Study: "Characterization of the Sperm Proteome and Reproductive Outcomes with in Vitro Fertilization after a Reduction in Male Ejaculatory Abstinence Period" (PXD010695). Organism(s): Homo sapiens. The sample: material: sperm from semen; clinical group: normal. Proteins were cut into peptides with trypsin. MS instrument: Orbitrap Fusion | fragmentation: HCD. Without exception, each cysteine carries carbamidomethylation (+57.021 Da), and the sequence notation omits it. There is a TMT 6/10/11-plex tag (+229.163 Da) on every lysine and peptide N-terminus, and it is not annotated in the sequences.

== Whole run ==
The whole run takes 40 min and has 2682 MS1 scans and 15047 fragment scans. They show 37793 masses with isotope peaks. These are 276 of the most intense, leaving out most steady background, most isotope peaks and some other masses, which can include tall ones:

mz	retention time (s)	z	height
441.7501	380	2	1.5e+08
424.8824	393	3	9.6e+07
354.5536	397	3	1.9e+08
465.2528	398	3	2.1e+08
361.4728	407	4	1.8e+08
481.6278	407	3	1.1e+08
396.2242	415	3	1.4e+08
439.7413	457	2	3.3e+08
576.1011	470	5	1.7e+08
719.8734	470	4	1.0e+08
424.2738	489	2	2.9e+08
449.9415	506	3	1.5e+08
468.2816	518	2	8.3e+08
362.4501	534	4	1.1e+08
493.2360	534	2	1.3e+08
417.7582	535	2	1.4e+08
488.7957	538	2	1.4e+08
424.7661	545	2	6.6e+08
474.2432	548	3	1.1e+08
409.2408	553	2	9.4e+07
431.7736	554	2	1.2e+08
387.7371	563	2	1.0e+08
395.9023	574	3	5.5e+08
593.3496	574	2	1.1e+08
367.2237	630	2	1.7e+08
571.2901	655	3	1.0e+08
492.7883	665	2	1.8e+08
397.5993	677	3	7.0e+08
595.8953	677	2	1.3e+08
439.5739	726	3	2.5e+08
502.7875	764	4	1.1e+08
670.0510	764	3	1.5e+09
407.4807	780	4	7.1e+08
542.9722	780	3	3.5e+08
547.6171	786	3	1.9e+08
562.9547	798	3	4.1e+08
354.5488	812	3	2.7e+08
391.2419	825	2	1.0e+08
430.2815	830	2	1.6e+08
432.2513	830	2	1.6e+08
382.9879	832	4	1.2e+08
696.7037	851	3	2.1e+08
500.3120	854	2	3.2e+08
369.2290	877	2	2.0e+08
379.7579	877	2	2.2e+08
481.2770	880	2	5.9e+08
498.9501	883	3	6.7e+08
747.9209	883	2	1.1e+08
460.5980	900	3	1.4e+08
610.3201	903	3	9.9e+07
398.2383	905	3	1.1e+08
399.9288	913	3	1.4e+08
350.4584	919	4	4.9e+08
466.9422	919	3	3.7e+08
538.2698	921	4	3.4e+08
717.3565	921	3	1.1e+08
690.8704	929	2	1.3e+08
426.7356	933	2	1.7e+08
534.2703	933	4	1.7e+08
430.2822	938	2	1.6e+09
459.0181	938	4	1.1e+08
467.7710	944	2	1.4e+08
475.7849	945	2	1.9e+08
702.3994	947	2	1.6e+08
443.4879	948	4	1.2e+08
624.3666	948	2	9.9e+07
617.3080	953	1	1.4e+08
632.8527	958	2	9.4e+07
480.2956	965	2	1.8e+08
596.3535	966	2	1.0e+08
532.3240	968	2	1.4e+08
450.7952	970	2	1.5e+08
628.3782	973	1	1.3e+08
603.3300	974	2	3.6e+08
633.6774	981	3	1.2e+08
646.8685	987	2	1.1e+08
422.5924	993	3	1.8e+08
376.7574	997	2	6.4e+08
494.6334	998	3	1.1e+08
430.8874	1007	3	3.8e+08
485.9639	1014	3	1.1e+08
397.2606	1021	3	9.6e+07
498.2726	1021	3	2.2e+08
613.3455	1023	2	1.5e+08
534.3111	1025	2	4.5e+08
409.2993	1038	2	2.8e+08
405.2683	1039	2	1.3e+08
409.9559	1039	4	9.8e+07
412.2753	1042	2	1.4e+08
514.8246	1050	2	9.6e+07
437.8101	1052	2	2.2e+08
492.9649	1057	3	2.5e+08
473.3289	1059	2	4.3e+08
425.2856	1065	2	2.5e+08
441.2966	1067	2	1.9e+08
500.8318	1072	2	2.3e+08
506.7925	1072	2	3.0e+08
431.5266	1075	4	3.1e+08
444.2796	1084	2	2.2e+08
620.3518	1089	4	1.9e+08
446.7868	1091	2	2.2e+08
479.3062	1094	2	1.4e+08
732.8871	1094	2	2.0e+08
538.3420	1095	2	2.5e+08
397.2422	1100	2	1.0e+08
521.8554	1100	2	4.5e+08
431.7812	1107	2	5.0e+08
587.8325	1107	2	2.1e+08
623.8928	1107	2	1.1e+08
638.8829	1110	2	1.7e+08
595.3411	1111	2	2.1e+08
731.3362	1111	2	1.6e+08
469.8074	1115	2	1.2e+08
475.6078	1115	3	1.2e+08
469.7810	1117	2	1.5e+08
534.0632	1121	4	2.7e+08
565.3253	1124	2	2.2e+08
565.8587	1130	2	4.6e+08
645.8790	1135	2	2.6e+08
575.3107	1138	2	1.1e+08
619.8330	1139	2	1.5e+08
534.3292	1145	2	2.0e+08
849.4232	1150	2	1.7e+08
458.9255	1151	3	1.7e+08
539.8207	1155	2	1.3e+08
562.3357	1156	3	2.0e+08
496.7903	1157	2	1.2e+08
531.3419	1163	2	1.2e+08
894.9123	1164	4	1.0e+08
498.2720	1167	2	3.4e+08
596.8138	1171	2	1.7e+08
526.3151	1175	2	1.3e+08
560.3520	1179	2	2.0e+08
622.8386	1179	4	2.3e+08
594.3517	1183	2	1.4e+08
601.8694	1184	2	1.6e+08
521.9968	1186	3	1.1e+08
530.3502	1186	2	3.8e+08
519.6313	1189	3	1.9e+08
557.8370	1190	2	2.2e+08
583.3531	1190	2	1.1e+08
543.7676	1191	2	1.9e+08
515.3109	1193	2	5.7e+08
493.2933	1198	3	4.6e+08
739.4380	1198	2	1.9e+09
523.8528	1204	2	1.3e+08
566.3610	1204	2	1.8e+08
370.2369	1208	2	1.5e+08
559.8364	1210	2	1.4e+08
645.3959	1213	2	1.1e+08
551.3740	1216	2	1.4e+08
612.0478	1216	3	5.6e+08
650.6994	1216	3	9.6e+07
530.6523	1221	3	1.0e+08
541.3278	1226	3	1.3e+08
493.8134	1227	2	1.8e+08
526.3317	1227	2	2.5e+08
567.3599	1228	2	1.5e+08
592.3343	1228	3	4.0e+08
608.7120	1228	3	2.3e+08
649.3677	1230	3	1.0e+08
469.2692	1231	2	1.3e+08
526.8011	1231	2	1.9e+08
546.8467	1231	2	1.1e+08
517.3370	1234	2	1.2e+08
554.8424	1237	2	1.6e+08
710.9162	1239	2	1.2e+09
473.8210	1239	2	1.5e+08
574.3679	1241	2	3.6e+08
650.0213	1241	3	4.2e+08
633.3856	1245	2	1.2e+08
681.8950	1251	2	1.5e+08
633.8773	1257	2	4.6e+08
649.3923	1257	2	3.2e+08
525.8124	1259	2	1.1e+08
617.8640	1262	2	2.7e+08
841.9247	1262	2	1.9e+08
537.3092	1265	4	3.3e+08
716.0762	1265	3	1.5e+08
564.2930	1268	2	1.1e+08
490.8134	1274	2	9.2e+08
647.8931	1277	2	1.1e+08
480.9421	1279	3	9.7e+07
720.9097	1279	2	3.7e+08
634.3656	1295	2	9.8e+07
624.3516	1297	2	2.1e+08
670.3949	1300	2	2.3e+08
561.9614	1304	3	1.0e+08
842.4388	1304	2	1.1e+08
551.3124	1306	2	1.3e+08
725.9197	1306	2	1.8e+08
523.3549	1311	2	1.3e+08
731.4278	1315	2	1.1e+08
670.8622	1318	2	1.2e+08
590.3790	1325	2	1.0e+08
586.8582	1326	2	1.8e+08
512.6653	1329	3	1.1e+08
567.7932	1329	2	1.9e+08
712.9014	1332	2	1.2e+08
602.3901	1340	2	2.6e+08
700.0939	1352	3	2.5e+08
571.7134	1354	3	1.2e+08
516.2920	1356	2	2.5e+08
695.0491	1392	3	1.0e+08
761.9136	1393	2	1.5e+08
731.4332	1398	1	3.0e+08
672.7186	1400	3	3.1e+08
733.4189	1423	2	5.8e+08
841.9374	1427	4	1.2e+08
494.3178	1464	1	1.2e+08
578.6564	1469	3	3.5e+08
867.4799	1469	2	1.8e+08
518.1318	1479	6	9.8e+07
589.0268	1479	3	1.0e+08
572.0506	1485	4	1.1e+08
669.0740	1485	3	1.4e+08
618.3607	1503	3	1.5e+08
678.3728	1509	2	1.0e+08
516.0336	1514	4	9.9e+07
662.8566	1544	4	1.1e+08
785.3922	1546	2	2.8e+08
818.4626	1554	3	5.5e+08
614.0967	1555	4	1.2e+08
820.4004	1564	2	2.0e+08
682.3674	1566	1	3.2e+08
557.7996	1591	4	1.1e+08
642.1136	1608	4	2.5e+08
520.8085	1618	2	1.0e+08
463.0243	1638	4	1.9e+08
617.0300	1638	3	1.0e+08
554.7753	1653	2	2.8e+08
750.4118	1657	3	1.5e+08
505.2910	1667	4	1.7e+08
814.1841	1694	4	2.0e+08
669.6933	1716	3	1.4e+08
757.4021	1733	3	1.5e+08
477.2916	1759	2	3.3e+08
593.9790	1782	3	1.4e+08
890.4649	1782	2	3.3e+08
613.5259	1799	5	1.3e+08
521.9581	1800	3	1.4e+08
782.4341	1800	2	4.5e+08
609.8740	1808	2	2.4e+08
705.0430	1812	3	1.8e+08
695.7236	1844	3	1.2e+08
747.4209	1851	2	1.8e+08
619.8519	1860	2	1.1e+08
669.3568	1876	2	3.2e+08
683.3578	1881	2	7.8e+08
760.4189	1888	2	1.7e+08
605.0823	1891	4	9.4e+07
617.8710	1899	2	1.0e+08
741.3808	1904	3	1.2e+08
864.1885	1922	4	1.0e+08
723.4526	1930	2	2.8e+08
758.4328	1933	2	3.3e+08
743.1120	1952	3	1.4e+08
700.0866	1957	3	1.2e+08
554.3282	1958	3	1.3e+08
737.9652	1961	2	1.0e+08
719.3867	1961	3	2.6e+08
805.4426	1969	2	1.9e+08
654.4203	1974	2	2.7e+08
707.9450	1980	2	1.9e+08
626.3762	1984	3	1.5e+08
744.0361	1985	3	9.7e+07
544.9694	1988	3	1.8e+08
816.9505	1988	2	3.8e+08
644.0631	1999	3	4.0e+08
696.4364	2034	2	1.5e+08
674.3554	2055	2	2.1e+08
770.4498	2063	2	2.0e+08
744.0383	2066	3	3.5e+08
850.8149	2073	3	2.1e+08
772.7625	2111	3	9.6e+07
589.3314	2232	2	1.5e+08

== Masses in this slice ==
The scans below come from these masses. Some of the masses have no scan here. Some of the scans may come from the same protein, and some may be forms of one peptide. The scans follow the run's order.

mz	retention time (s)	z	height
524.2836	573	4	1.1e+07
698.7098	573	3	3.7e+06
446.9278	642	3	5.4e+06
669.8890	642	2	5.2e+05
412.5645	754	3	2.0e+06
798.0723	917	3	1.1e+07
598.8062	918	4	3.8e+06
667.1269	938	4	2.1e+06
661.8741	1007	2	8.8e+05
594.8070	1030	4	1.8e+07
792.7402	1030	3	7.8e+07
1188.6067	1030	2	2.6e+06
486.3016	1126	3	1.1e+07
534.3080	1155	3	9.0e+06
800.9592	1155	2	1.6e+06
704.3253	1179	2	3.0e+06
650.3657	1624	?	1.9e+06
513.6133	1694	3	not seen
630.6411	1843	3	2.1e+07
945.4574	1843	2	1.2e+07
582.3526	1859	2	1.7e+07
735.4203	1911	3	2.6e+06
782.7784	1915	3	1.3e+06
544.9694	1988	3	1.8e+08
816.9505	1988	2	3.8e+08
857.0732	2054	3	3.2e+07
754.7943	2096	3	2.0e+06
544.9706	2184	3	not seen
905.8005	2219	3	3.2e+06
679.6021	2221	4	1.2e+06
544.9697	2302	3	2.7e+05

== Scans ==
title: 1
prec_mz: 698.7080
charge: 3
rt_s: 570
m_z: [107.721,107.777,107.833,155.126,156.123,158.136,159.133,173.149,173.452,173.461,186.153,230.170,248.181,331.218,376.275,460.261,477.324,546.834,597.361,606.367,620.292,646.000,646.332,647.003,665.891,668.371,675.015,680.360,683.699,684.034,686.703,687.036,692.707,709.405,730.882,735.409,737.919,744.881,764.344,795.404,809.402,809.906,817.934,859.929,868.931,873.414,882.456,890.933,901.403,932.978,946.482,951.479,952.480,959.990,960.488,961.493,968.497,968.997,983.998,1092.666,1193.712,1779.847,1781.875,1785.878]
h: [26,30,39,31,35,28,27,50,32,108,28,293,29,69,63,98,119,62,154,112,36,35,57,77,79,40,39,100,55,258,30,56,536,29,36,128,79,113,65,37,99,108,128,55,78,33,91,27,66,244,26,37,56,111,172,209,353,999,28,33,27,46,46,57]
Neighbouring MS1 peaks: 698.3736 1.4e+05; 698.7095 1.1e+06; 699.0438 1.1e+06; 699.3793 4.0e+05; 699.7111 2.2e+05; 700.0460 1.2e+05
Ranked matches:
#1 TECGSHTKEETK (very strong, 99%)
Assignments:
m/z 376.275: y(1)
m/z 477.324: y(2)
m/z 606.367: y(3)
m/z 735.409: y(4)
m/z 1092.666: y(5)
m/z 546.834: y(5)²⁺
m/z 1193.712: y(6)
m/z 597.361: y(6)²⁺
m/z 665.891: y(7)²⁺
m/z 709.405: y(8)²⁺
m/z 737.919: y(9)²⁺
m/z 817.934: y(10)²⁺
m/z 882.456: y(11)²⁺
m/z 331.218: b(1)
m/z 460.261: b(2)
m/z 620.292: b(3)
m/z 764.344: b(5)
m/z 901.403: b(6)
m/z 680.360: b(8)²⁺
m/z 744.881: b(9)²⁺
m/z 809.402: b(10)²⁺
m/z 859.929: b(11)²⁺
m/z 873.414: a(6)
m/z 692.707: prec-H2O³⁺
m/z 230.170: intact tag
m/z 809.906: b(10)²⁺ M+1

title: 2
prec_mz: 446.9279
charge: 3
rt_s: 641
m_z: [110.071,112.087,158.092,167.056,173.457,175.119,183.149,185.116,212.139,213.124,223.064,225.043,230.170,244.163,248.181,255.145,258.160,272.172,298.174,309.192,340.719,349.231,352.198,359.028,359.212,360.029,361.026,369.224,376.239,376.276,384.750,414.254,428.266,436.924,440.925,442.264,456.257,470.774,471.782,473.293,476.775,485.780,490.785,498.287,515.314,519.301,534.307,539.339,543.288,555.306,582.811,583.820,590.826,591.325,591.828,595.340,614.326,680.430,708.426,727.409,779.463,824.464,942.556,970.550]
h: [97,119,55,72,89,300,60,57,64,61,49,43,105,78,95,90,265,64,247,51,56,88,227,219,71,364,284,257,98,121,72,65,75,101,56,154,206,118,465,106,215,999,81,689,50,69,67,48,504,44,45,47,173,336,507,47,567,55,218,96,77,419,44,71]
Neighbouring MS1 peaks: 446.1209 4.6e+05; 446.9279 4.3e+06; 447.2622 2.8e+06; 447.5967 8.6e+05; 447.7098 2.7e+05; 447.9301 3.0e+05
Ranked matches:
#1 ERPLASSPPR (very strong, 99%)
Assignments:
m/z 175.119: y(1)
m/z 272.172: y(2)
m/z 369.224: y(3)
m/z 185.116: y(3)²⁺
m/z 456.257: y(4)
m/z 543.288: y(5)
m/z 614.326: y(6)
m/z 727.409: y(7)
m/z 824.464: y(8)
m/z 490.785: y(9)²⁺
m/z 359.212: b(1)
m/z 515.314: b(2)
m/z 258.160: b(2)²⁺
m/z 442.264: b(6)²⁺
m/z 970.550: b(7)
m/z 485.780: b(7)²⁺
m/z 534.307: b(8)²⁺
m/z 158.092: y(1)-NH3
m/z 255.145: y(2)-NH3
m/z 352.198: y(3)-NH3
m/z 498.287: b(2)-NH3
m/z 595.340: b(3)-NH3
m/z 298.174: b(3)-NH3²⁺
m/z 708.426: b(4)-NH3
m/z 779.463: b(5)-NH3
m/z 476.775: b(7)-H2O²⁺
m/z 942.556: a(7)
m/z 440.925: prec-H2O³⁺
m/z 112.087: imm(R-NH3)
m/z 230.170: intact tag

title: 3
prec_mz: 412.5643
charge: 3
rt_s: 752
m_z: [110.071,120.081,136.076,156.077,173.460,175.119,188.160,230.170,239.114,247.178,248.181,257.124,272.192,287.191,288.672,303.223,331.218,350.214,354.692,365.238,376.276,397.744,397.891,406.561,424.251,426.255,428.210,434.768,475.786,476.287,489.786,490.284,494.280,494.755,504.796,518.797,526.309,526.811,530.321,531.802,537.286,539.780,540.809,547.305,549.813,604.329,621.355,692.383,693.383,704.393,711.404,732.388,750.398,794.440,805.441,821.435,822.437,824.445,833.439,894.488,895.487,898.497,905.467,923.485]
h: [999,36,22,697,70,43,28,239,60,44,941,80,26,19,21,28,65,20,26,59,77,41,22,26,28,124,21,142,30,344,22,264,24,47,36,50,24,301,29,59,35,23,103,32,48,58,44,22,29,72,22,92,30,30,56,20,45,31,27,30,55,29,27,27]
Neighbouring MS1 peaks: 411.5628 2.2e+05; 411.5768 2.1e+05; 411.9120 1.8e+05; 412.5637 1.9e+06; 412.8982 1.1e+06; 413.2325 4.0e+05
Ranked matches: unassigned

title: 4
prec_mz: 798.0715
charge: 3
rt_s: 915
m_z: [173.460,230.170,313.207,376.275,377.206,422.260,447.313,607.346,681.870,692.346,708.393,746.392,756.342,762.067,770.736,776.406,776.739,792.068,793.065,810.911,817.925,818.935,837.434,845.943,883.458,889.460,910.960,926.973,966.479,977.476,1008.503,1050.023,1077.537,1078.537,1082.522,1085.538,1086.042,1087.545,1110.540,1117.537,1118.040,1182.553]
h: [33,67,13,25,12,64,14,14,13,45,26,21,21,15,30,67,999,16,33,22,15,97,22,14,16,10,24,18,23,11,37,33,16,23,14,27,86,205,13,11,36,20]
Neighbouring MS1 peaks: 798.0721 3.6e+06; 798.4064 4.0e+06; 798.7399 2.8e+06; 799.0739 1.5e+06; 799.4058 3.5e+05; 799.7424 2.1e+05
Ranked matches:
#1 M(+15.99)YSEPKSEEETCAK (very strong, 99%)
Assignments:
m/z 376.275: y(1)
m/z 447.313: y(2)
m/z 607.346: y(3)
m/z 708.393: y(4)
m/z 837.434: y(5)
m/z 966.479: y(6)
m/z 1182.553: y(8)
m/z 818.935: y(10)²⁺
m/z 883.458: y(11)²⁺
m/z 926.973: y(12)²⁺
m/z 1008.503: y(13)²⁺
m/z 377.206: b(1)
m/z 756.342: b(4)
m/z 692.346: b(4)-CH4SO
m/z 776.739: prec-CH4SO³⁺
m/z 792.068: prec-H2O³⁺
m/z 230.170: intact tag

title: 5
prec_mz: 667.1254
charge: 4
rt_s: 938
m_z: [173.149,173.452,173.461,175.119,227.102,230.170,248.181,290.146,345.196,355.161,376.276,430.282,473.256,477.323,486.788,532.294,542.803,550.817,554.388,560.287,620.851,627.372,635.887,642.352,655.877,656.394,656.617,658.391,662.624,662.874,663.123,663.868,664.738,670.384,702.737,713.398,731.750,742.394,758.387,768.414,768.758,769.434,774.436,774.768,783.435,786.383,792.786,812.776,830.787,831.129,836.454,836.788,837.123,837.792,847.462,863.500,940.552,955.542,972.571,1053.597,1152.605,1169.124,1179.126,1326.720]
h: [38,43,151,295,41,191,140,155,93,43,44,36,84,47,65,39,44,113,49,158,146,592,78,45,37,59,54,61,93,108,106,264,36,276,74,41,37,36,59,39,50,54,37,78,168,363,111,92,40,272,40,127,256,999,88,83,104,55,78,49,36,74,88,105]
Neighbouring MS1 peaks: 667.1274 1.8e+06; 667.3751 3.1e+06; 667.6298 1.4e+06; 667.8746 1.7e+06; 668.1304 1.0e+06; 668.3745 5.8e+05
Ranked matches:
#1 DQSPEPKVPEQPVKEDR (very strong, 99%)
Assignments:
m/z 175.119: y(1)
m/z 290.146: y(2)
m/z 972.571: y(6)
m/z 486.788: y(6)²⁺
m/z 550.817: y(7)²⁺
m/z 1326.720: y(9)
m/z 663.868: y(9)²⁺
m/z 713.398: y(10)²⁺
m/z 940.552: y(12)²⁺
m/z 627.372: y(12)³⁺
m/z 1053.597: y(14)²⁺
m/z 702.737: y(14)³⁺
m/z 731.750: y(15)³⁺
m/z 774.436: y(16)³⁺
m/z 345.196: b(1)
m/z 473.256: b(2)
m/z 560.287: b(3)
m/z 786.383: b(5)
m/z 620.851: b(7)²⁺
m/z 670.384: b(8)²⁺
m/z 783.435: b(10)²⁺
m/z 847.462: b(11)²⁺
m/z 792.786: b(15)³⁺
m/z 831.129: b(16)³⁺
m/z 955.542: y(6)-NH3
m/z 532.294: a(3)
m/z 758.387: a(5)
m/z 662.624: prec-H2O⁴⁺
m/z 662.874: prec-NH3⁴⁺
m/z 227.102: PE internal
m/z 355.161: PEQ internal
m/z 554.388: PKV internal
m/z 230.170: intact tag
m/z 663.123: prec-NH3⁴⁺ M+1
m/z 774.768: y(16)³⁺ M+1

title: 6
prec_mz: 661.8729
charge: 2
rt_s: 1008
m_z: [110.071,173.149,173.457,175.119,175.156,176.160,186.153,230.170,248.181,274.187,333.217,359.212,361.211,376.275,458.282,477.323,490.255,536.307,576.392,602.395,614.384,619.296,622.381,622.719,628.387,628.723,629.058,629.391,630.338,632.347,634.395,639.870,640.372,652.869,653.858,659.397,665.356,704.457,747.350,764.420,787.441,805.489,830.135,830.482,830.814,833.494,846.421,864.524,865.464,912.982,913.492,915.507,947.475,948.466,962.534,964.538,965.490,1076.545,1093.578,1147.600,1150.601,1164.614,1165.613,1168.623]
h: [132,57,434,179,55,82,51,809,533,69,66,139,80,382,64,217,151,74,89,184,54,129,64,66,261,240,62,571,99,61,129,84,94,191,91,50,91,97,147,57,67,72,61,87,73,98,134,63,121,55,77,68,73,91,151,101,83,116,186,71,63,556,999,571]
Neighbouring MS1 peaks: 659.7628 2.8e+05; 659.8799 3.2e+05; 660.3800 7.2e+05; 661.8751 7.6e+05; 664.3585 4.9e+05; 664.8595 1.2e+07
Ranked matches:
#1 MEEQVTK (very strong, 98%)
Assignments:
m/z 376.275: y(1)
m/z 477.323: y(2)
m/z 576.392: y(3)
m/z 704.457: y(4)
m/z 833.494: y(5)
m/z 962.534: y(6)
m/z 361.211: b(1)
m/z 490.255: b(2)
m/z 619.296: b(3)
m/z 747.350: b(4)
m/z 846.421: b(5)
m/z 947.475: b(6)
m/z 333.217: a(1)
m/z 652.869: prec-H2O²⁺
m/z 230.170: intact tag

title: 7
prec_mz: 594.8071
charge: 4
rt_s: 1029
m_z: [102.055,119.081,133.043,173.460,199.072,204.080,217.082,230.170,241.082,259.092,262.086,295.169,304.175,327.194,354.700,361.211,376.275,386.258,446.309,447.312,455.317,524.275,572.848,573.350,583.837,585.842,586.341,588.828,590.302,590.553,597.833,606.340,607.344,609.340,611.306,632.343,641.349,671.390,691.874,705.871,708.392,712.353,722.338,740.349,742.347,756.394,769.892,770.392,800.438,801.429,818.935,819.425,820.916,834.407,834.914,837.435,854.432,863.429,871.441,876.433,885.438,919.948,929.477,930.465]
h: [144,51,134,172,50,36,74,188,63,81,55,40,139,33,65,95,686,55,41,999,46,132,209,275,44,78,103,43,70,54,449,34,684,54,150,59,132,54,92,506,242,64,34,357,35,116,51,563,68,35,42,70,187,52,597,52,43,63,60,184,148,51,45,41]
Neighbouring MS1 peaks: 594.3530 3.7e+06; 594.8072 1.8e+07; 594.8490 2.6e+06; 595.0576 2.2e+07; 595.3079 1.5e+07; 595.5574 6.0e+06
Compared with scan 4, this peptide measures about 15.99 Da lighter. The peaks in common include that scan's y(1), y(2), y(3), y(4), y(5) and y(10)²⁺. Moved by the same mass: that scan's b(1) to 361.211, b(4) to 740.349.
Ranked matches:
#1 MYSEPKSEEETCAK (very strong, 99%)
Assignments:
m/z 376.275: y(1)
m/z 447.312: y(2)
m/z 607.344: y(3)
m/z 304.175: y(3)²⁺
m/z 708.392: y(4)
m/z 354.700: y(4)²⁺
m/z 837.435: y(5)
m/z 818.935: y(10)²⁺
m/z 361.211: b(1)
m/z 524.275: b(2)
m/z 611.306: b(3)
m/z 740.349: b(4)
m/z 597.833: b(6)²⁺
m/z 641.349: b(7)²⁺
m/z 705.871: b(8)²⁺
m/z 770.392: b(9)²⁺
m/z 834.914: b(10)²⁺
m/z 885.438: b(11)²⁺
m/z 819.425: y(5)-H2O
m/z 722.338: b(4)-H2O
m/z 588.828: b(6)-H2O²⁺
m/z 632.343: b(7)-H2O²⁺
m/z 876.433: b(11)-H2O²⁺
m/z 712.353: a(4)
m/z 590.302: prec-H2O⁴⁺
m/z 590.553: prec-NH3⁴⁺
m/z 199.072: SE-H2O internal
m/z 217.082: SE internal
m/z 241.082: EE-H2O internal
m/z 259.092: EE internal
m/z 262.086: TC internal
m/z 455.317: PK internal
m/z 671.390: SEPK internal
m/z 800.438: PKSEE internal
m/z 929.477: PKSEEE internal
m/z 102.055: imm(E)
m/z 133.043: imm(C(cam))
m/z 230.170: intact tag

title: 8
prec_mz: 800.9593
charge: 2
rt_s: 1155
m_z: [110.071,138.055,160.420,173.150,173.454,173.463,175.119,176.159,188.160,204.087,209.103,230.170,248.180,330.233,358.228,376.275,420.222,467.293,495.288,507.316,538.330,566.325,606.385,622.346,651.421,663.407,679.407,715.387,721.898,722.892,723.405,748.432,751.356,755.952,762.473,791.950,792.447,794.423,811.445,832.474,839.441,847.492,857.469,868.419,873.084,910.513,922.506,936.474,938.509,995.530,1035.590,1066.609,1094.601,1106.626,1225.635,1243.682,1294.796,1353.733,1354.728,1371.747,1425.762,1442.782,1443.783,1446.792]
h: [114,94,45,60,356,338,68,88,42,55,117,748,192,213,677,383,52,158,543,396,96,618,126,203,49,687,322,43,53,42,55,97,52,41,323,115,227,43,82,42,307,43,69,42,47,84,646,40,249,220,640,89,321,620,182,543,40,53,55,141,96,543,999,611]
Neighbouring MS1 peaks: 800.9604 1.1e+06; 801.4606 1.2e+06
Ranked matches:
#1 QHALCVGVMK (very strong, 99%)
Assignments:
m/z 376.275: y(1)
m/z 507.316: y(2)
m/z 606.385: y(3)
m/z 663.407: y(4)
m/z 762.473: y(5)
m/z 922.506: y(6)
m/z 1035.590: y(7)
m/z 1106.626: y(8)
m/z 1243.682: y(9)
m/z 622.346: y(9)²⁺
m/z 358.228: b(1)
m/z 495.288: b(2)
m/z 566.325: b(3)
m/z 679.407: b(4)
m/z 839.441: b(5)
m/z 420.222: b(5)²⁺
m/z 938.509: b(6)
m/z 995.530: b(7)
m/z 1094.601: b(8)
m/z 1225.635: b(9)
m/z 330.233: a(1)
m/z 467.293: a(2)
m/z 538.330: a(3)
m/z 811.445: a(5)
m/z 910.513: a(6)
m/z 1066.609: a(8)
m/z 791.950: prec-H2O²⁺
m/z 792.447: prec-NH3²⁺
m/z 209.103: HA internal
m/z 110.071: imm(H)
m/z 230.170: intact tag

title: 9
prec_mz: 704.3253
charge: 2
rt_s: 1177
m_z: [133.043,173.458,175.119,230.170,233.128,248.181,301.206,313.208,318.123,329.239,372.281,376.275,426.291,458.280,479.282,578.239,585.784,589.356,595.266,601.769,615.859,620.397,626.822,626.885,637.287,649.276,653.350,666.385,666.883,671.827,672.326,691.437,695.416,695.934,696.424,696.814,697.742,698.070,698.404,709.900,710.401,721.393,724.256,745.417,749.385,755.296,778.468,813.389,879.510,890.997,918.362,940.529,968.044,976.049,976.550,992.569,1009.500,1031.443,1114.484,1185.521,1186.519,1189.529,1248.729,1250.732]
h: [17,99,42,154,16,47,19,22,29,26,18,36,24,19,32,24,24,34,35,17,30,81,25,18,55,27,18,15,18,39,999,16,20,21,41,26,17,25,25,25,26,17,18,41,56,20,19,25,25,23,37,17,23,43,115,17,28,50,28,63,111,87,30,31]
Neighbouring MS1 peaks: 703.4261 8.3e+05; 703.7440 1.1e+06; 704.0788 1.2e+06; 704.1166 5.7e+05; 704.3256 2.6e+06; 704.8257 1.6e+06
Ranked matches:
#1 M(+15.99)LYCPYCR (strong, 90%)
Assignments:
m/z 175.119: y(1)
m/z 595.266: y(4)
m/z 755.296: y(5)
m/z 918.362: y(6)
m/z 1031.443: y(7)
m/z 653.350: b(3)
m/z 813.389: b(4)
m/z 318.123: y(2)-NH3
m/z 578.239: y(4)-NH3
m/z 426.291: b(2)-CH4SO
m/z 589.356: b(3)-CH4SO
m/z 749.385: b(4)-CH4SO
m/z 1009.500: b(6)-CH4SO
m/z 672.326: prec-CH4SO²⁺
m/z 133.043: imm(C(cam))
m/z 230.170: intact tag

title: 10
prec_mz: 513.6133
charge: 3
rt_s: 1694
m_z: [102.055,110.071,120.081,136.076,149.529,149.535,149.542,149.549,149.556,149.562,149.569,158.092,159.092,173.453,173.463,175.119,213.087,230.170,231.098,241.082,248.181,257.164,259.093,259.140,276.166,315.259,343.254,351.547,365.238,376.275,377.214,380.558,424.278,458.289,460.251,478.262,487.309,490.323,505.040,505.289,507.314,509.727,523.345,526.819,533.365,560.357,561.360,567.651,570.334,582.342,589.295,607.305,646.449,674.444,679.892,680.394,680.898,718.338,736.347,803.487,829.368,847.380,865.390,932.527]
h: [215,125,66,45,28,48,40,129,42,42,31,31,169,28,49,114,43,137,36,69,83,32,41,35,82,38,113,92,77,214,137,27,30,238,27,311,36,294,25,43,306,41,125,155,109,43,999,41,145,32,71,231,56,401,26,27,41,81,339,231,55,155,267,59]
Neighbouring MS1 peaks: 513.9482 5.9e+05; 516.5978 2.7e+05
Ranked matches:
#1 LFAIEEETTTR (very strong, 99%)
Assignments:
m/z 175.119: y(1)
m/z 276.166: y(2)
m/z 377.214: y(3)
m/z 478.262: y(4)
m/z 607.305: y(5)
m/z 736.347: y(6)
m/z 865.390: y(7)
m/z 343.254: b(1)
m/z 490.323: b(2)
m/z 561.360: b(3)
m/z 674.444: b(4)
m/z 803.487: b(5)
m/z 932.527: b(6)
m/z 158.092: y(1)-NH3
m/z 259.140: y(2)-NH3
m/z 460.251: y(4)-H2O
m/z 589.295: y(5)-H2O
m/z 718.338: y(6)-H2O
m/z 847.380: y(7)-H2O
m/z 315.259: a(1)
m/z 533.365: a(3)
m/z 646.449: a(4)
m/z 213.087: ET-H2O internal
m/z 231.098: ET internal
m/z 241.082: EE-H2O internal
m/z 259.093: EE internal
m/z 102.055: imm(E)
m/z 120.081: imm(F)
m/z 230.170: intact tag

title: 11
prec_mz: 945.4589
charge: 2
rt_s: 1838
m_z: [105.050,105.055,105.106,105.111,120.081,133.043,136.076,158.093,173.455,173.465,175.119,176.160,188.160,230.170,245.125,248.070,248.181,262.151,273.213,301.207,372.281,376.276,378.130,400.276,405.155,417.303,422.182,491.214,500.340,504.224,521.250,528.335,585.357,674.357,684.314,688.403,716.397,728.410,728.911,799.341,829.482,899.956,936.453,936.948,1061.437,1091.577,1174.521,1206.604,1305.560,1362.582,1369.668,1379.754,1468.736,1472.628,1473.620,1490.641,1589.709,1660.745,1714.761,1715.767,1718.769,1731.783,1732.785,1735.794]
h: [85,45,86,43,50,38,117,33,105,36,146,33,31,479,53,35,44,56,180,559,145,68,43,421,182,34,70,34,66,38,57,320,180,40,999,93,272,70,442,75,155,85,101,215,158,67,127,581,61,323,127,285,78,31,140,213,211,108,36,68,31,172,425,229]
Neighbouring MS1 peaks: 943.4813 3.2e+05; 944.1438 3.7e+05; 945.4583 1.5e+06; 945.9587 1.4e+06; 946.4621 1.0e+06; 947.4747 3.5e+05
Ranked matches:
#1 AVQGMLDFDYVCSR (very strong, 99%)
Assignments:
m/z 175.119: y(1)
m/z 262.151: y(2)
m/z 422.182: y(3)
m/z 521.250: y(4)
m/z 684.314: y(5)
m/z 799.341: y(6)
m/z 1061.437: y(8)
m/z 1174.521: y(9)
m/z 1305.560: y(10)
m/z 1362.582: y(11)
m/z 1490.641: y(12)
m/z 1589.709: y(13)
m/z 301.207: b(1)
m/z 400.276: b(2)
m/z 528.335: b(3)
m/z 585.357: b(4)
m/z 716.397: b(5)
m/z 829.482: b(6)
m/z 1091.577: b(8)
m/z 1206.604: b(9)
m/z 1369.668: b(10)
m/z 1468.736: b(11)
m/z 158.093: y(1)-NH3
m/z 245.125: y(2)-NH3
m/z 405.155: y(3)-NH3
m/z 504.224: y(4)-NH3
m/z 1472.628: y(12)-H2O
m/z 1473.620: y(12)-NH3
m/z 273.213: a(1)
m/z 372.281: a(2)
m/z 500.340: a(3)
m/z 688.403: a(5)
m/z 936.453: prec-H2O²⁺
m/z 936.948: prec-NH3²⁺
m/z 248.070: CS internal
m/z 378.130: DFD internal
m/z 491.214: LDFD internal
m/z 120.081: imm(F)
m/z 133.043: imm(C(cam))
m/z 136.076: imm(Y)
m/z 230.170: intact tag

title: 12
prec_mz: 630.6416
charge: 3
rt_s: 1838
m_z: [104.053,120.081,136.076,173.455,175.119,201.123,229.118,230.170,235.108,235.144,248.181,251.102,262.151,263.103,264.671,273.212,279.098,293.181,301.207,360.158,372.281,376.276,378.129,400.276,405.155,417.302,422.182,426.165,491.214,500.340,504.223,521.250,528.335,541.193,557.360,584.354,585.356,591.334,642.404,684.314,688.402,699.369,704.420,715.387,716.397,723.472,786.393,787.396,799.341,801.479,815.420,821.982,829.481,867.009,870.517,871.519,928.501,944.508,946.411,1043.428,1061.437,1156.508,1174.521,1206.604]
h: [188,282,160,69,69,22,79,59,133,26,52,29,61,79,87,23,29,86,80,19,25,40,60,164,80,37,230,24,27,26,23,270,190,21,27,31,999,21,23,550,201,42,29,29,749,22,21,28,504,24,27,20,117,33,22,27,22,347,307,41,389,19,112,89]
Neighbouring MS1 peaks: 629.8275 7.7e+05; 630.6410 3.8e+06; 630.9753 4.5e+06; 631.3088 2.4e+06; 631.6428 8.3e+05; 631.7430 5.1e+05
Same neutral mass as scan 11, at another charge and at about the same time. The peaks in common include that scan's y(1), y(2), y(3), y(4), y(5), y(6), y(8) and y(9).
Ranked matches:
#1 AVQGMLDFDYVCSR (very strong, 99%)
Assignments:
m/z 175.119: y(1)
m/z 262.151: y(2)
m/z 422.182: y(3)
m/z 521.250: y(4)
m/z 684.314: y(5)
m/z 799.341: y(6)
m/z 946.411: y(7)
m/z 1061.437: y(8)
m/z 1174.521: y(9)
m/z 301.207: b(1)
m/z 400.276: b(2)
m/z 528.335: b(3)
m/z 585.356: b(4)
m/z 716.397: b(5)
m/z 829.481: b(6)
m/z 944.508: b(7)
m/z 1206.604: b(9)
m/z 405.155: y(3)-NH3
m/z 504.223: y(4)-NH3
m/z 1043.428: y(8)-H2O
m/z 1156.508: y(9)-H2O
m/z 699.369: b(5)-NH3
m/z 273.212: a(1)
m/z 372.281: a(2)
m/z 500.340: a(3)
m/z 557.360: a(4)
m/z 688.402: a(5)
m/z 201.123: LD-CO internal
m/z 229.118: LD internal
m/z 235.108: DF-CO internal
m/z 251.102: DY-CO internal
m/z 263.103: DF internal
m/z 279.098: DY internal
m/z 360.158: MLD internal
m/z 378.129: DFD internal
m/z 426.165: FDY internal
m/z 491.214: LDFD internal
m/z 541.193: DFDY internal
m/z 104.053: imm(M)
m/z 120.081: imm(F)
m/z 136.076: imm(Y)
m/z 230.170: intact tag

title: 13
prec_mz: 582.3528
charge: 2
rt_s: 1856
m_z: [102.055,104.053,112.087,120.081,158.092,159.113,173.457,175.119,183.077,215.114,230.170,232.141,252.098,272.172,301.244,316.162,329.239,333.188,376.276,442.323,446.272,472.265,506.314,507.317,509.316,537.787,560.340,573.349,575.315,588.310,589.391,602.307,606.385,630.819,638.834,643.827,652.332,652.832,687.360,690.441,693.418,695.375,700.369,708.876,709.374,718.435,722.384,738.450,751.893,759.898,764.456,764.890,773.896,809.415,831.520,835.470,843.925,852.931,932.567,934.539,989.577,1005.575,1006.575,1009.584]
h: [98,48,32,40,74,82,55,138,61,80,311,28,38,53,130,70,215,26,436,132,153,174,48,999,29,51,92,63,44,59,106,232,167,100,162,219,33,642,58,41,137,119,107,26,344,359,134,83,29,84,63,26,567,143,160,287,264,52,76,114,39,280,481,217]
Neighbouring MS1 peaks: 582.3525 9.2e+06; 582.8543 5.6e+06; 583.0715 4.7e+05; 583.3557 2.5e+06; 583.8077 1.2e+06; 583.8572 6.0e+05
Ranked matches:
#1 VLFELTGR (very strong, 99%)
Assignments:
m/z 175.119: y(1)
m/z 232.141: y(2)
m/z 333.188: y(3)
m/z 446.272: y(4)
m/z 575.315: y(5)
m/z 722.384: y(6)
m/z 835.470: y(7)
m/z 329.239: b(1)
m/z 442.323: b(2)
m/z 589.391: b(3)
m/z 718.435: b(4)
m/z 831.520: b(5)
m/z 932.567: b(6)
m/z 158.092: y(1)-NH3
m/z 215.114: y(2)-NH3
m/z 316.162: y(3)-NH3
m/z 301.244: a(1)
m/z 690.441: a(4)
m/z 573.349: prec-H2O²⁺
m/z 102.055: imm(E)
m/z 112.087: imm(R-NH3)
m/z 120.081: imm(F)
m/z 230.170: intact tag

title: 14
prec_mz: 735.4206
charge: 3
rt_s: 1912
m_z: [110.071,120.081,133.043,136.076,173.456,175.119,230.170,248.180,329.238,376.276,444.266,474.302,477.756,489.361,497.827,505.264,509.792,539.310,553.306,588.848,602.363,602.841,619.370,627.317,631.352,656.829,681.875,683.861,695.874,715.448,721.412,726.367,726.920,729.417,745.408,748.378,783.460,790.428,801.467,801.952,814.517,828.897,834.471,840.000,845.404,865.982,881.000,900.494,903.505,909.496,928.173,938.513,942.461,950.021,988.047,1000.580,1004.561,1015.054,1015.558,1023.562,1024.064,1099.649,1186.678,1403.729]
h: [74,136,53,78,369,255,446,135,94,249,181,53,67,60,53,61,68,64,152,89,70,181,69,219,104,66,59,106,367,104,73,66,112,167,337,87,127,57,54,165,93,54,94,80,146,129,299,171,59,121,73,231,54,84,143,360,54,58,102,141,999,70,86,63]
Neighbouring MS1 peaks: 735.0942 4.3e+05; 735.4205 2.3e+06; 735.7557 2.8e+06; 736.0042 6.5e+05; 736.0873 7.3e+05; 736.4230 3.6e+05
Ranked matches:
#1 VDKGCSVGEVLQSVLR (very strong, 99%)
Assignments:
m/z 175.119: y(1)
m/z 474.302: y(4)
m/z 602.363: y(5)
m/z 715.448: y(6)
m/z 814.517: y(7)
m/z 1000.580: y(9)
m/z 1099.649: y(10)
m/z 1186.678: y(11)
m/z 1403.729: y(13)
m/z 881.000: y(14)²⁺
m/z 938.513: y(15)²⁺
m/z 329.238: b(1)
m/z 444.266: b(2)
m/z 509.792: b(5)²⁺
m/z 553.306: b(6)²⁺
m/z 602.841: b(7)²⁺
m/z 631.352: b(8)²⁺
m/z 695.874: b(9)²⁺
m/z 745.408: b(10)²⁺
m/z 801.952: b(11)²⁺
m/z 865.982: b(12)²⁺
m/z 909.496: b(13)²⁺
m/z 900.494: b(13)-H2O²⁺
m/z 950.021: b(14)-H2O²⁺
m/z 729.417: prec-H2O³⁺
m/z 133.043: imm(C(cam))
m/z 230.170: intact tag

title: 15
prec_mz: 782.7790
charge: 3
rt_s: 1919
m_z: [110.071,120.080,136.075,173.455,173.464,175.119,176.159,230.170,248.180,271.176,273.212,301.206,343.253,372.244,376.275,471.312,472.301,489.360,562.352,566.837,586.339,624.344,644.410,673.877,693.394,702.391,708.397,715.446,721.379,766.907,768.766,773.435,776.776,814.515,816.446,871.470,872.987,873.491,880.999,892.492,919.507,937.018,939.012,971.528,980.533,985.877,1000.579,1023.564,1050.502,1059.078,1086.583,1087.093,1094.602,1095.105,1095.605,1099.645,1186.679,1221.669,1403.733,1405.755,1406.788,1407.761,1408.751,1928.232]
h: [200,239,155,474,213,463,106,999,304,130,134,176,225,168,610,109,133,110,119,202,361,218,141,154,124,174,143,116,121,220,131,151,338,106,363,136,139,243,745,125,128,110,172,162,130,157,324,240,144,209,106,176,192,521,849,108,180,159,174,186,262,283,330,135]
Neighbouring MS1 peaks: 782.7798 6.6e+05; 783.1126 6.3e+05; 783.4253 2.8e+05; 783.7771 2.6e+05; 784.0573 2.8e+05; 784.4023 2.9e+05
Against scan 14, the neutral mass is about 142.08 Da heavier. Recurring here: scan 14's y(1), y(6), y(7), y(9), y(10), y(11), y(13) and y(14)²⁺. Moved by the same mass, divided by the ion's charge: scan 14's b(1) to 471.312 (b(3) here), b(2) to 586.339 (b(4) here), b(6)²⁺ to 624.344 (b(8)²⁺ here), b(7)²⁺ to 673.877 (b(9)²⁺ here), b(8)²⁺ to 702.391 (b(10)²⁺ here).
Ranked matches:
#1 AAVDKGCSVGEVLQSVLR (very strong, 99%)
Assignments:
m/z 175.119: y(1)
m/z 715.446: y(6)
m/z 814.515: y(7)
m/z 1000.579: y(9)
m/z 1099.645: y(10)
m/z 1186.679: y(11)
m/z 1403.733: y(13)
m/z 880.999: y(14)²⁺
m/z 1023.564: y(17)²⁺
m/z 301.206: b(1)
m/z 372.244: b(2)
m/z 471.312: b(3)
m/z 586.339: b(4)
m/z 472.301: b(5)²⁺
m/z 624.344: b(8)²⁺
m/z 673.877: b(9)²⁺
m/z 702.391: b(10)²⁺
m/z 766.907: b(11)²⁺
m/z 816.446: b(12)²⁺
m/z 872.987: b(13)²⁺
m/z 937.018: b(14)²⁺
m/z 980.533: b(15)²⁺
m/z 271.176: y(2)-NH3
m/z 971.528: b(15)-H2O²⁺
m/z 273.212: a(1)
m/z 776.776: prec-H2O³⁺
m/z 230.170: intact tag
m/z 873.491: b(13)²⁺ M+1

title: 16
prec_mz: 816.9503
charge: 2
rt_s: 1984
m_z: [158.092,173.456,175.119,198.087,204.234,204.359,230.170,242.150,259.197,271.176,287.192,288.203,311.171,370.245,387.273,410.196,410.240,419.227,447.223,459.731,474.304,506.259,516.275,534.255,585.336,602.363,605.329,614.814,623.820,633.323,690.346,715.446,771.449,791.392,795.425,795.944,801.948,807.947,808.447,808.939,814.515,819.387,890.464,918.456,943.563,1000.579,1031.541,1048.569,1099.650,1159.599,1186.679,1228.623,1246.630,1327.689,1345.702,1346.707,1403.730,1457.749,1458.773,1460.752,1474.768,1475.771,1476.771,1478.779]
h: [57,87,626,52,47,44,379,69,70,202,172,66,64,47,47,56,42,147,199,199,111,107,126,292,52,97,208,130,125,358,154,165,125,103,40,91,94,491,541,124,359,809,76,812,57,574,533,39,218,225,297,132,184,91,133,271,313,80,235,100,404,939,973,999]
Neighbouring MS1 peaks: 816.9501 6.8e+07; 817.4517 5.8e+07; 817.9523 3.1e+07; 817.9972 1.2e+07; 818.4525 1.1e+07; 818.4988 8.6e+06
Compared with scan 14, this peptide measures about 571.35 Da lighter. The peaks in common include scan 14's y(1), y(4), y(5), y(6), y(7), y(9), y(10) and y(11).
Ranked matches:
#1 GCSVGEVLQSVLR (very strong, 99%)
Assignments:
m/z 175.119: y(1)
m/z 288.203: y(2)
m/z 387.273: y(3)
m/z 474.304: y(4)
m/z 602.363: y(5)
m/z 715.446: y(6)
m/z 814.515: y(7)
m/z 943.563: y(8)
m/z 1000.579: y(9)
m/z 1099.650: y(10)
m/z 1186.679: y(11)
m/z 1346.707: y(12)
m/z 287.192: b(1)
m/z 447.223: b(2)
m/z 534.255: b(3)
m/z 633.323: b(4)
m/z 690.346: b(5)
m/z 819.387: b(6)
m/z 918.456: b(7)
m/z 1031.541: b(8)
m/z 1159.599: b(9)
m/z 1246.630: b(10)
m/z 1345.702: b(11)
m/z 1458.773: b(12)
m/z 158.092: y(1)-NH3
m/z 271.176: y(2)-NH3
m/z 370.245: y(3)-NH3
m/z 585.336: y(5)-NH3
m/z 1228.623: b(10)-H2O
m/z 1327.689: b(11)-H2O
m/z 259.197: a(1)
m/z 419.227: a(2)
m/z 506.259: a(3)
m/z 605.329: a(4)
m/z 791.392: a(6)
m/z 890.464: a(7)
m/z 807.947: prec-H2O²⁺
m/z 242.150: LQ internal
m/z 230.170: intact tag
m/z 808.447: prec-H2O²⁺ M+1

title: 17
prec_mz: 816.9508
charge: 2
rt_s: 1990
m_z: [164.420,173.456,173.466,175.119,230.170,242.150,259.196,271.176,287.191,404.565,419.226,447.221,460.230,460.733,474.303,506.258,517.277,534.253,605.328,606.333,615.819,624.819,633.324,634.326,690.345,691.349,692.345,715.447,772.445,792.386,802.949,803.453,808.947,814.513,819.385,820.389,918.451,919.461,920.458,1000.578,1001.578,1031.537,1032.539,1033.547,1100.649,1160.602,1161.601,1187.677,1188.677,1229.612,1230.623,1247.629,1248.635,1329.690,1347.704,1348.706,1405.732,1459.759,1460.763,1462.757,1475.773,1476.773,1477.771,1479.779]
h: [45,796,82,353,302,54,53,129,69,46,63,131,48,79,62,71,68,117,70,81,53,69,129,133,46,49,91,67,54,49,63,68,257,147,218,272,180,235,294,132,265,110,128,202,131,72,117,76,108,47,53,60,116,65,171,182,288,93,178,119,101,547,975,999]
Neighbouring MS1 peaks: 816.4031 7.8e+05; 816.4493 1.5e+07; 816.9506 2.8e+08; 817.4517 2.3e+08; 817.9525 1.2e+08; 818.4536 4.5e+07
The same precursor as scan 16 and at about the same time. The peaks in common include that scan's b(6), b(7), b(8), y(1), y(4), y(6), y(7) and y(9).
Ranked matches:
#1 GCSVGEVLQSVLR (very strong, 99%)
Assignments:
m/z 175.119: y(1)
m/z 474.303: y(4)
m/z 715.447: y(6)
m/z 814.513: y(7)
m/z 1000.578: y(9)
m/z 287.191: b(1)
m/z 447.221: b(2)
m/z 534.253: b(3)
m/z 633.324: b(4)
m/z 690.345: b(5)
m/z 819.385: b(6)
m/z 918.451: b(7)
m/z 1031.537: b(8)
m/z 271.176: y(2)-NH3
m/z 1329.690: y(12)-NH3
m/z 1229.612: b(10)-NH3
m/z 259.196: a(1)
m/z 419.226: a(2)
m/z 506.258: a(3)
m/z 605.328: a(4)
m/z 230.170: intact tag
m/z 1032.539: b(8) M+1
m/z 1230.623: b(10)-NH3 M+1

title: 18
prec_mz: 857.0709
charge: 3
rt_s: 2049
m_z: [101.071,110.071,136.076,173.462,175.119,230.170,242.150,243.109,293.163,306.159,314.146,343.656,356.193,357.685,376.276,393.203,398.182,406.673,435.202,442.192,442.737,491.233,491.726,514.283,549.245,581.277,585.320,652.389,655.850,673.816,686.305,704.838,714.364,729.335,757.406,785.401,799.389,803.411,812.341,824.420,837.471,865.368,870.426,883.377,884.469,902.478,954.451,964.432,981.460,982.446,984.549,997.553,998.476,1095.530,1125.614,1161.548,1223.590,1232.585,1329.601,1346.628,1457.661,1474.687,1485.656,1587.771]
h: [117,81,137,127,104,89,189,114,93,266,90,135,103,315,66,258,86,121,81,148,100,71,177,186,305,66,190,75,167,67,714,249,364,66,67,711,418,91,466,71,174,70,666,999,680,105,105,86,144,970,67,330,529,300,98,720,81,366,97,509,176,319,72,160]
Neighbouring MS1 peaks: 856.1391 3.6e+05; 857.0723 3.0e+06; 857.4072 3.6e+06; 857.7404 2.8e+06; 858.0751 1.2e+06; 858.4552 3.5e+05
Ranked matches:
#1 GTGS(+79.97)AEAVLQNAYQAIHNEMR (moderate, 70%)
#2 another sequence or form (very weak, 30%)
Assignments:
m/z 175.119: y(1)
m/z 306.159: y(2)
m/z 435.202: y(3)
m/z 549.245: y(4)
m/z 686.305: y(5)
m/z 343.656: y(5)²⁺
m/z 799.389: y(6)
m/z 870.426: y(7)
m/z 998.476: y(8)
m/z 1161.548: y(9)
m/z 581.277: y(9)²⁺
m/z 1232.585: y(10)
m/z 1346.628: y(11)
m/z 673.816: y(11)²⁺
m/z 1474.687: y(12)
m/z 1587.771: y(13)
m/z 812.341: b(6)
m/z 883.377: b(7)
m/z 982.446: b(8)
m/z 1095.530: b(9)
m/z 1223.590: b(10)
m/z 981.460: y(8)-NH3
m/z 491.233: y(8)-NH3²⁺
m/z 1329.601: y(11)-NH3
m/z 1457.661: y(12)-NH3
m/z 729.335: y(12)-NH3²⁺
m/z 514.283: b(4)-H3PO4
m/z 585.320: b(5)-H3PO4
m/z 714.364: b(6)-H3PO4
m/z 785.401: b(7)-H3PO4
m/z 865.368: b(7)-H2O
m/z 884.469: b(8)-H3PO4
m/z 964.432: b(8)-H2O
m/z 997.553: b(9)-H3PO4
m/z 1125.614: b(10)-H3PO4
m/z 954.451: a(8)
m/z 824.420: prec-H3PO4³⁺
m/z 242.150: LQ internal
m/z 243.109: QN internal
m/z 314.146: QNA internal
m/z 356.193: LQN internal
m/z 101.071: imm(Q)
m/z 110.071: imm(H)
m/z 136.076: imm(Y)
m/z 230.170: intact tag

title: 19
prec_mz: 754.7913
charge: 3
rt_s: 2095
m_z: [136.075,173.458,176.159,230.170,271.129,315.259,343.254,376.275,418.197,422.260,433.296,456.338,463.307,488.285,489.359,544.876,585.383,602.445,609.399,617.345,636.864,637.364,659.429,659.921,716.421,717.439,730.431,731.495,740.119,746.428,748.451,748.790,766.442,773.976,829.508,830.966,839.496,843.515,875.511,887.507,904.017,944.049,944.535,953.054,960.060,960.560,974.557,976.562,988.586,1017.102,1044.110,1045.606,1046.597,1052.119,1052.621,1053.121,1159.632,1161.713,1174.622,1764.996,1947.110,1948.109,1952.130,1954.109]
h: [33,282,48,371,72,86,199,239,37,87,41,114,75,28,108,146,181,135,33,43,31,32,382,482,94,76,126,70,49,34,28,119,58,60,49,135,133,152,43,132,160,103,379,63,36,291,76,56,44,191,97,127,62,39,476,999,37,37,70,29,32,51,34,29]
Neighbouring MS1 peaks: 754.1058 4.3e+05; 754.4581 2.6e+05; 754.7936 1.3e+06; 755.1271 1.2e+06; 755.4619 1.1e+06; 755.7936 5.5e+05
Ranked matches:
#1 LLEMLDTEKELLK (very strong, 99%)
Assignments:
m/z 376.275: y(1)
m/z 489.359: y(2)
m/z 602.445: y(3)
m/z 544.876: y(5)²⁺
m/z 609.399: y(6)²⁺
m/z 659.921: y(7)²⁺
m/z 717.439: y(8)²⁺
m/z 773.976: y(9)²⁺
m/z 839.496: y(10)²⁺
m/z 904.017: y(11)²⁺
m/z 960.560: y(12)²⁺
m/z 343.254: b(1)
m/z 456.338: b(2)
m/z 585.383: b(3)
m/z 716.421: b(4)
m/z 829.508: b(5)
m/z 944.535: b(6)
m/z 1174.622: b(8)
m/z 766.442: b(9)²⁺
m/z 830.966: b(10)²⁺
m/z 887.507: b(11)²⁺
m/z 944.049: b(12)²⁺
m/z 315.259: a(1)
m/z 748.790: prec-H2O³⁺
m/z 230.170: intact tag

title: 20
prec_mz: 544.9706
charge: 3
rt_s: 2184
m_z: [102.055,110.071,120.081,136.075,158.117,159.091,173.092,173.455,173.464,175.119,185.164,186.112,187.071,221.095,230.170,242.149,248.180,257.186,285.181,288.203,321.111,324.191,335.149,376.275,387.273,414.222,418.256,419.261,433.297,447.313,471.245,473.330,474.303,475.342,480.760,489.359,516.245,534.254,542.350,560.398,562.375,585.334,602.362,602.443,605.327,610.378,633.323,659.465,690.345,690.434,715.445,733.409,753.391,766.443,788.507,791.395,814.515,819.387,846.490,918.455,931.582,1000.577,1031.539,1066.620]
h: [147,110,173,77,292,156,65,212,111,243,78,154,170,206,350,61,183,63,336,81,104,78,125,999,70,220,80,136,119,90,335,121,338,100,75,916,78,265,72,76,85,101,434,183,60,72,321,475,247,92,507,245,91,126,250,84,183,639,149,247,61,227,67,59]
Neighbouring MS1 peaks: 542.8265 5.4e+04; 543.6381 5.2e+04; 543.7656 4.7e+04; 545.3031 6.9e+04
Same neutral mass as scan 17, at another charge, but 3 min later. The peaks in common include that scan's b(6), b(7), b(8), y(1), y(4), y(6), y(7) and y(9).
Ranked matches:
#1 GCSVGEVLQSVLR (very strong, 99%)
Assignments:
m/z 175.119: y(1)
m/z 288.203: y(2)
m/z 387.273: y(3)
m/z 474.303: y(4)
m/z 602.362: y(5)
m/z 715.445: y(6)
m/z 814.515: y(7)
m/z 1000.577: y(9)
m/z 534.254: b(3)
m/z 633.323: b(4)
m/z 690.345: b(5)
m/z 819.387: b(6)
m/z 918.455: b(7)
m/z 1031.539: b(8)
m/z 585.334: y(5)-NH3
m/z 516.245: b(3)-H2O
m/z 605.327: a(4)
m/z 791.395: a(6)
m/z 102.055: imm(E)
m/z 230.170: intact tag

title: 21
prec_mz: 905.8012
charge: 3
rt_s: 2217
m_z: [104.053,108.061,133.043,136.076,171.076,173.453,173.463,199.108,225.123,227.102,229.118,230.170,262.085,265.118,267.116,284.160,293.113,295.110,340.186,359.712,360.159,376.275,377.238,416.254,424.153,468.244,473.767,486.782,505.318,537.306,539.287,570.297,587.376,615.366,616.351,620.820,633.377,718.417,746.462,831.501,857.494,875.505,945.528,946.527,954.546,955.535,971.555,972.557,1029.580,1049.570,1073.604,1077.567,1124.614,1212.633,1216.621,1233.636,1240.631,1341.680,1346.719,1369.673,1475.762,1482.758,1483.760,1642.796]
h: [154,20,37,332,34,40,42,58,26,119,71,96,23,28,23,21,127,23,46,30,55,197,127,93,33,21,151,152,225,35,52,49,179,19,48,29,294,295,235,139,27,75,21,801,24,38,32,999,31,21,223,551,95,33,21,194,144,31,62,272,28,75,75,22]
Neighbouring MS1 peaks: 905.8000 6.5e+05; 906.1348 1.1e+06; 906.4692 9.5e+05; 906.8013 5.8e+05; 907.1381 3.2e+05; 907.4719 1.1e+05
Ranked matches:
#1 FPLMLDMYELCTPELQEK (very strong, 99%)
Assignments:
m/z 376.275: y(1)
m/z 505.318: y(2)
m/z 633.377: y(3)
m/z 746.462: y(4)
m/z 875.505: y(5)
m/z 972.557: y(6)
m/z 486.782: y(6)²⁺
m/z 1073.604: y(7)
m/z 537.306: y(7)²⁺
m/z 1233.636: y(8)
m/z 1346.719: y(9)
m/z 1475.762: y(10)
m/z 377.238: b(1)
m/z 587.376: b(3)
m/z 718.417: b(4)
m/z 831.501: b(5)
m/z 946.527: b(6)
m/z 1077.567: b(7)
m/z 1240.631: b(8)
m/z 1369.673: b(9)
m/z 1482.758: b(10)
m/z 1642.796: b(11)
m/z 615.366: y(3)-H2O
m/z 616.351: y(3)-NH3
m/z 857.494: y(5)-H2O
m/z 954.546: y(6)-H2O
m/z 955.535: y(6)-NH3
m/z 1049.570: a(7)
m/z 1212.633: a(8)
m/z 1341.680: a(9)
m/z 199.108: TP internal
m/z 227.102: PE internal
m/z 229.118: LD internal
m/z 262.085: CT internal
m/z 265.118: YE-CO internal
m/z 267.116: MY-CO internal
m/z 293.113: YE internal
m/z 295.110: MY internal
m/z 340.186: PEL internal
m/z 360.159: MLD internal
m/z 424.153: MYE internal
m/z 468.244: PELQ internal
m/z 570.297: PLMLD internal
m/z 104.053: imm(M)
m/z 133.043: imm(C(cam))
m/z 136.076: imm(Y)
m/z 230.170: intact tag
m/z 1483.760: b(10) M+1

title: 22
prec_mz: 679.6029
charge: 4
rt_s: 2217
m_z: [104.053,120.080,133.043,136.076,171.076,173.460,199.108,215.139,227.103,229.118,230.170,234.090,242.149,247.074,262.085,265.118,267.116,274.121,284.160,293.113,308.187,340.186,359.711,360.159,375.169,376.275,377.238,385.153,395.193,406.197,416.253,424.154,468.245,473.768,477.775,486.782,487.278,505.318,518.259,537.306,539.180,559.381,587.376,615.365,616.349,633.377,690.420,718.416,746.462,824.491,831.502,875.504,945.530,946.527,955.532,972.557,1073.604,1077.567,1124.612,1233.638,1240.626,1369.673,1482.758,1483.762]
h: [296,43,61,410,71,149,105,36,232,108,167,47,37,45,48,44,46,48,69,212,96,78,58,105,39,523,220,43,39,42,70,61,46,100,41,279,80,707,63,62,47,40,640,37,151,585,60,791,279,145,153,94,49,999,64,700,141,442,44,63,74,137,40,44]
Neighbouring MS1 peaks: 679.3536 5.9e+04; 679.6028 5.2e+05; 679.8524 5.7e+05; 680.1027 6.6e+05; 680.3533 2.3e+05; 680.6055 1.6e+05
Same neutral mass as scan 21, at another charge and at about the same time. The peaks in common include scan 21's y(3), y(4), y(5), y(6), y(6)²⁺, y(7), y(7)²⁺ and y(8).
Ranked matches:
#1 FPLMLDMYELCTPELQEK (very strong, 99%)
Assignments:
m/z 376.275: y(1)
m/z 505.318: y(2)
m/z 633.377: y(3)
m/z 746.462: y(4)
m/z 875.504: y(5)
m/z 972.557: y(6)
m/z 486.782: y(6)²⁺
m/z 1073.604: y(7)
m/z 537.306: y(7)²⁺
m/z 1233.638: y(8)
m/z 377.238: b(1)
m/z 587.376: b(3)
m/z 718.416: b(4)
m/z 831.502: b(5)
m/z 946.527: b(6)
m/z 1077.567: b(7)
m/z 1240.626: b(8)
m/z 1369.673: b(9)
m/z 1482.758: b(10)
m/z 615.365: y(3)-H2O
m/z 616.349: y(3)-NH3
m/z 308.187: y(3)-H2O²⁺
m/z 955.532: y(6)-NH3
m/z 477.775: y(6)-H2O²⁺
m/z 559.381: a(3)
m/z 690.420: a(4)
m/z 199.108: TP internal
m/z 227.103: PE internal
m/z 229.118: LD internal
m/z 234.090: CT-CO internal
m/z 242.149: LQ internal
m/z 247.074: DM internal
m/z 262.085: CT internal
m/z 265.118: YE-CO internal
m/z 274.121: LC internal
m/z 293.113: YE internal
m/z 340.186: PEL internal
m/z 360.159: MLD internal
m/z 375.169: LCT internal
m/z 406.197: YEL internal
m/z 424.154: MYE internal
m/z 468.245: PELQ internal
m/z 539.180: DMYE internal
m/z 104.053: imm(M)
m/z 120.080: imm(F)
m/z 133.043: imm(C(cam))
m/z 136.076: imm(Y)
m/z 230.170: intact tag
m/z 1483.762: b(10) M+1

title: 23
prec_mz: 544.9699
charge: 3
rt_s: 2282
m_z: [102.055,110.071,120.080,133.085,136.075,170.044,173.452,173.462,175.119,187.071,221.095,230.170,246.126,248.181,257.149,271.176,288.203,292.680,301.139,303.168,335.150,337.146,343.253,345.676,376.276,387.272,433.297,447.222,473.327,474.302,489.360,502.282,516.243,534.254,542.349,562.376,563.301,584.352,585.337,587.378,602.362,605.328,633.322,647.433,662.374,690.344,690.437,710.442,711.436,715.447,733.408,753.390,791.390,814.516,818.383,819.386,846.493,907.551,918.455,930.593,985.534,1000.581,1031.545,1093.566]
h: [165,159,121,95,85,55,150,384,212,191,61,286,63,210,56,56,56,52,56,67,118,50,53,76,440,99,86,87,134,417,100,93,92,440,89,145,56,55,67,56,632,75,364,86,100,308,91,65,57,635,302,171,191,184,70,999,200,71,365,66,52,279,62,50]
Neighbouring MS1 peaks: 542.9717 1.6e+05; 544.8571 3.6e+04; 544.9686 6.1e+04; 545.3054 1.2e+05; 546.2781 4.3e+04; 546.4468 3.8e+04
Same neutral mass as scan 17, at another charge, but 5 min later. The peaks in common include that scan's b(6), b(7), b(8), y(1), y(4), y(6), y(7) and y(9).
Ranked matches:
#1 GCSVGEVLQSVLR (very strong, 99%)
Assignments:
m/z 175.119: y(1)
m/z 288.203: y(2)
m/z 387.272: y(3)
m/z 474.302: y(4)
m/z 602.362: y(5)
m/z 715.447: y(6)
m/z 814.516: y(7)
m/z 1000.581: y(9)
m/z 447.222: b(2)
m/z 534.254: b(3)
m/z 633.322: b(4)
m/z 690.344: b(5)
m/z 819.386: b(6)
m/z 918.455: b(7)
m/z 1031.545: b(8)
m/z 271.176: y(2)-NH3
m/z 584.352: y(5)-H2O
m/z 585.337: y(5)-NH3
m/z 292.680: y(5)-H2O²⁺
m/z 516.243: b(3)-H2O
m/z 605.328: a(4)
m/z 791.390: a(6)
m/z 187.071: GE internal
m/z 102.055: imm(E)
m/z 230.170: intact tag

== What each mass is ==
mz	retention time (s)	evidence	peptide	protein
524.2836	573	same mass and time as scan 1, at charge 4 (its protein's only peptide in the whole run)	TECGSHTKEETK	PRSS54 (rests on one peptide)
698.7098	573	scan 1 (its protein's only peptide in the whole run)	TECGSHTKEETK	PRSS54 (rests on one peptide)
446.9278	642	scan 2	ERPLASSPPR	AKAP3
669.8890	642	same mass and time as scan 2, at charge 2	ERPLASSPPR	AKAP3
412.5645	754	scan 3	unlabelled	-
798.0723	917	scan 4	M(+15.99)YSEPKSEEETCAK	AKAP3
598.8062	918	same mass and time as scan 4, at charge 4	M(+15.99)YSEPKSEEETCAK	AKAP3
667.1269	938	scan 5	DQSPEPKVPEQPVKEDR	AKAP3
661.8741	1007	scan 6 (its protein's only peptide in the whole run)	MEEQVTK	BLOC1S4 (rests on one peptide)
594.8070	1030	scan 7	MYSEPKSEEETCAK	AKAP3
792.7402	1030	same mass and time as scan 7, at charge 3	MYSEPKSEEETCAK	AKAP3
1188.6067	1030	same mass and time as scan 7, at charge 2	MYSEPKSEEETCAK	AKAP3
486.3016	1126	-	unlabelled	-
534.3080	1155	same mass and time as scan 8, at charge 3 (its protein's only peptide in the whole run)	QHALCVGVMK	MCTS1 (or a close relative) (rests on one peptide)
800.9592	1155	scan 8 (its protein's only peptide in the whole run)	QHALCVGVMK	MCTS1 (or a close relative) (rests on one peptide)
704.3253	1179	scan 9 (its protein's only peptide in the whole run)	M(+15.99)LYCPYCR	GPC6 (rests on one peptide)
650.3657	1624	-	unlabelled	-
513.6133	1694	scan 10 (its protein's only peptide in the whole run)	LFAIEEETTTR	TBK1 (rests on one peptide)
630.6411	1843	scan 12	AVQGMLDFDYVCSR	ACLY
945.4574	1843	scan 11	AVQGMLDFDYVCSR	ACLY
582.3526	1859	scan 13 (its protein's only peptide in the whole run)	VLFELTGR	AP1M2 (rests on one peptide)
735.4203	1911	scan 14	VDKGCSVGEVLQSVLR	AKAP3
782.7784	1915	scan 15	AAVDKGCSVGEVLQSVLR	AKAP3
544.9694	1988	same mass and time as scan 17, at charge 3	GCSVGEVLQSVLR	AKAP3
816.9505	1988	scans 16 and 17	GCSVGEVLQSVLR	AKAP3
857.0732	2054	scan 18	GTGS(+79.97)AEAVLQNAYQAIHNEMR (uncertain)	AKAP3, if the peptide is right
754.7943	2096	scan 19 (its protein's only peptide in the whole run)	LLEMLDTEKELLK	CCDC91 (rests on one peptide)
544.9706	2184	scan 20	GCSVGEVLQSVLR	AKAP3
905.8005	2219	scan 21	FPLMLDMYELCTPELQEK	USP14
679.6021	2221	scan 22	FPLMLDMYELCTPELQEK	USP14
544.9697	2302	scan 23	GCSVGEVLQSVLR	AKAP3

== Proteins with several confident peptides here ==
- Scans 2, 4, 5, 7, 14, 15, 16, 17, 20 and 23: 6 peptides of A-kinase anchor protein 3 (AKAP3, O75969). These scans cover residues 434-447, 610-626, 630-639 and 809-826 of its 853 residues. Scan 18 may belong here too.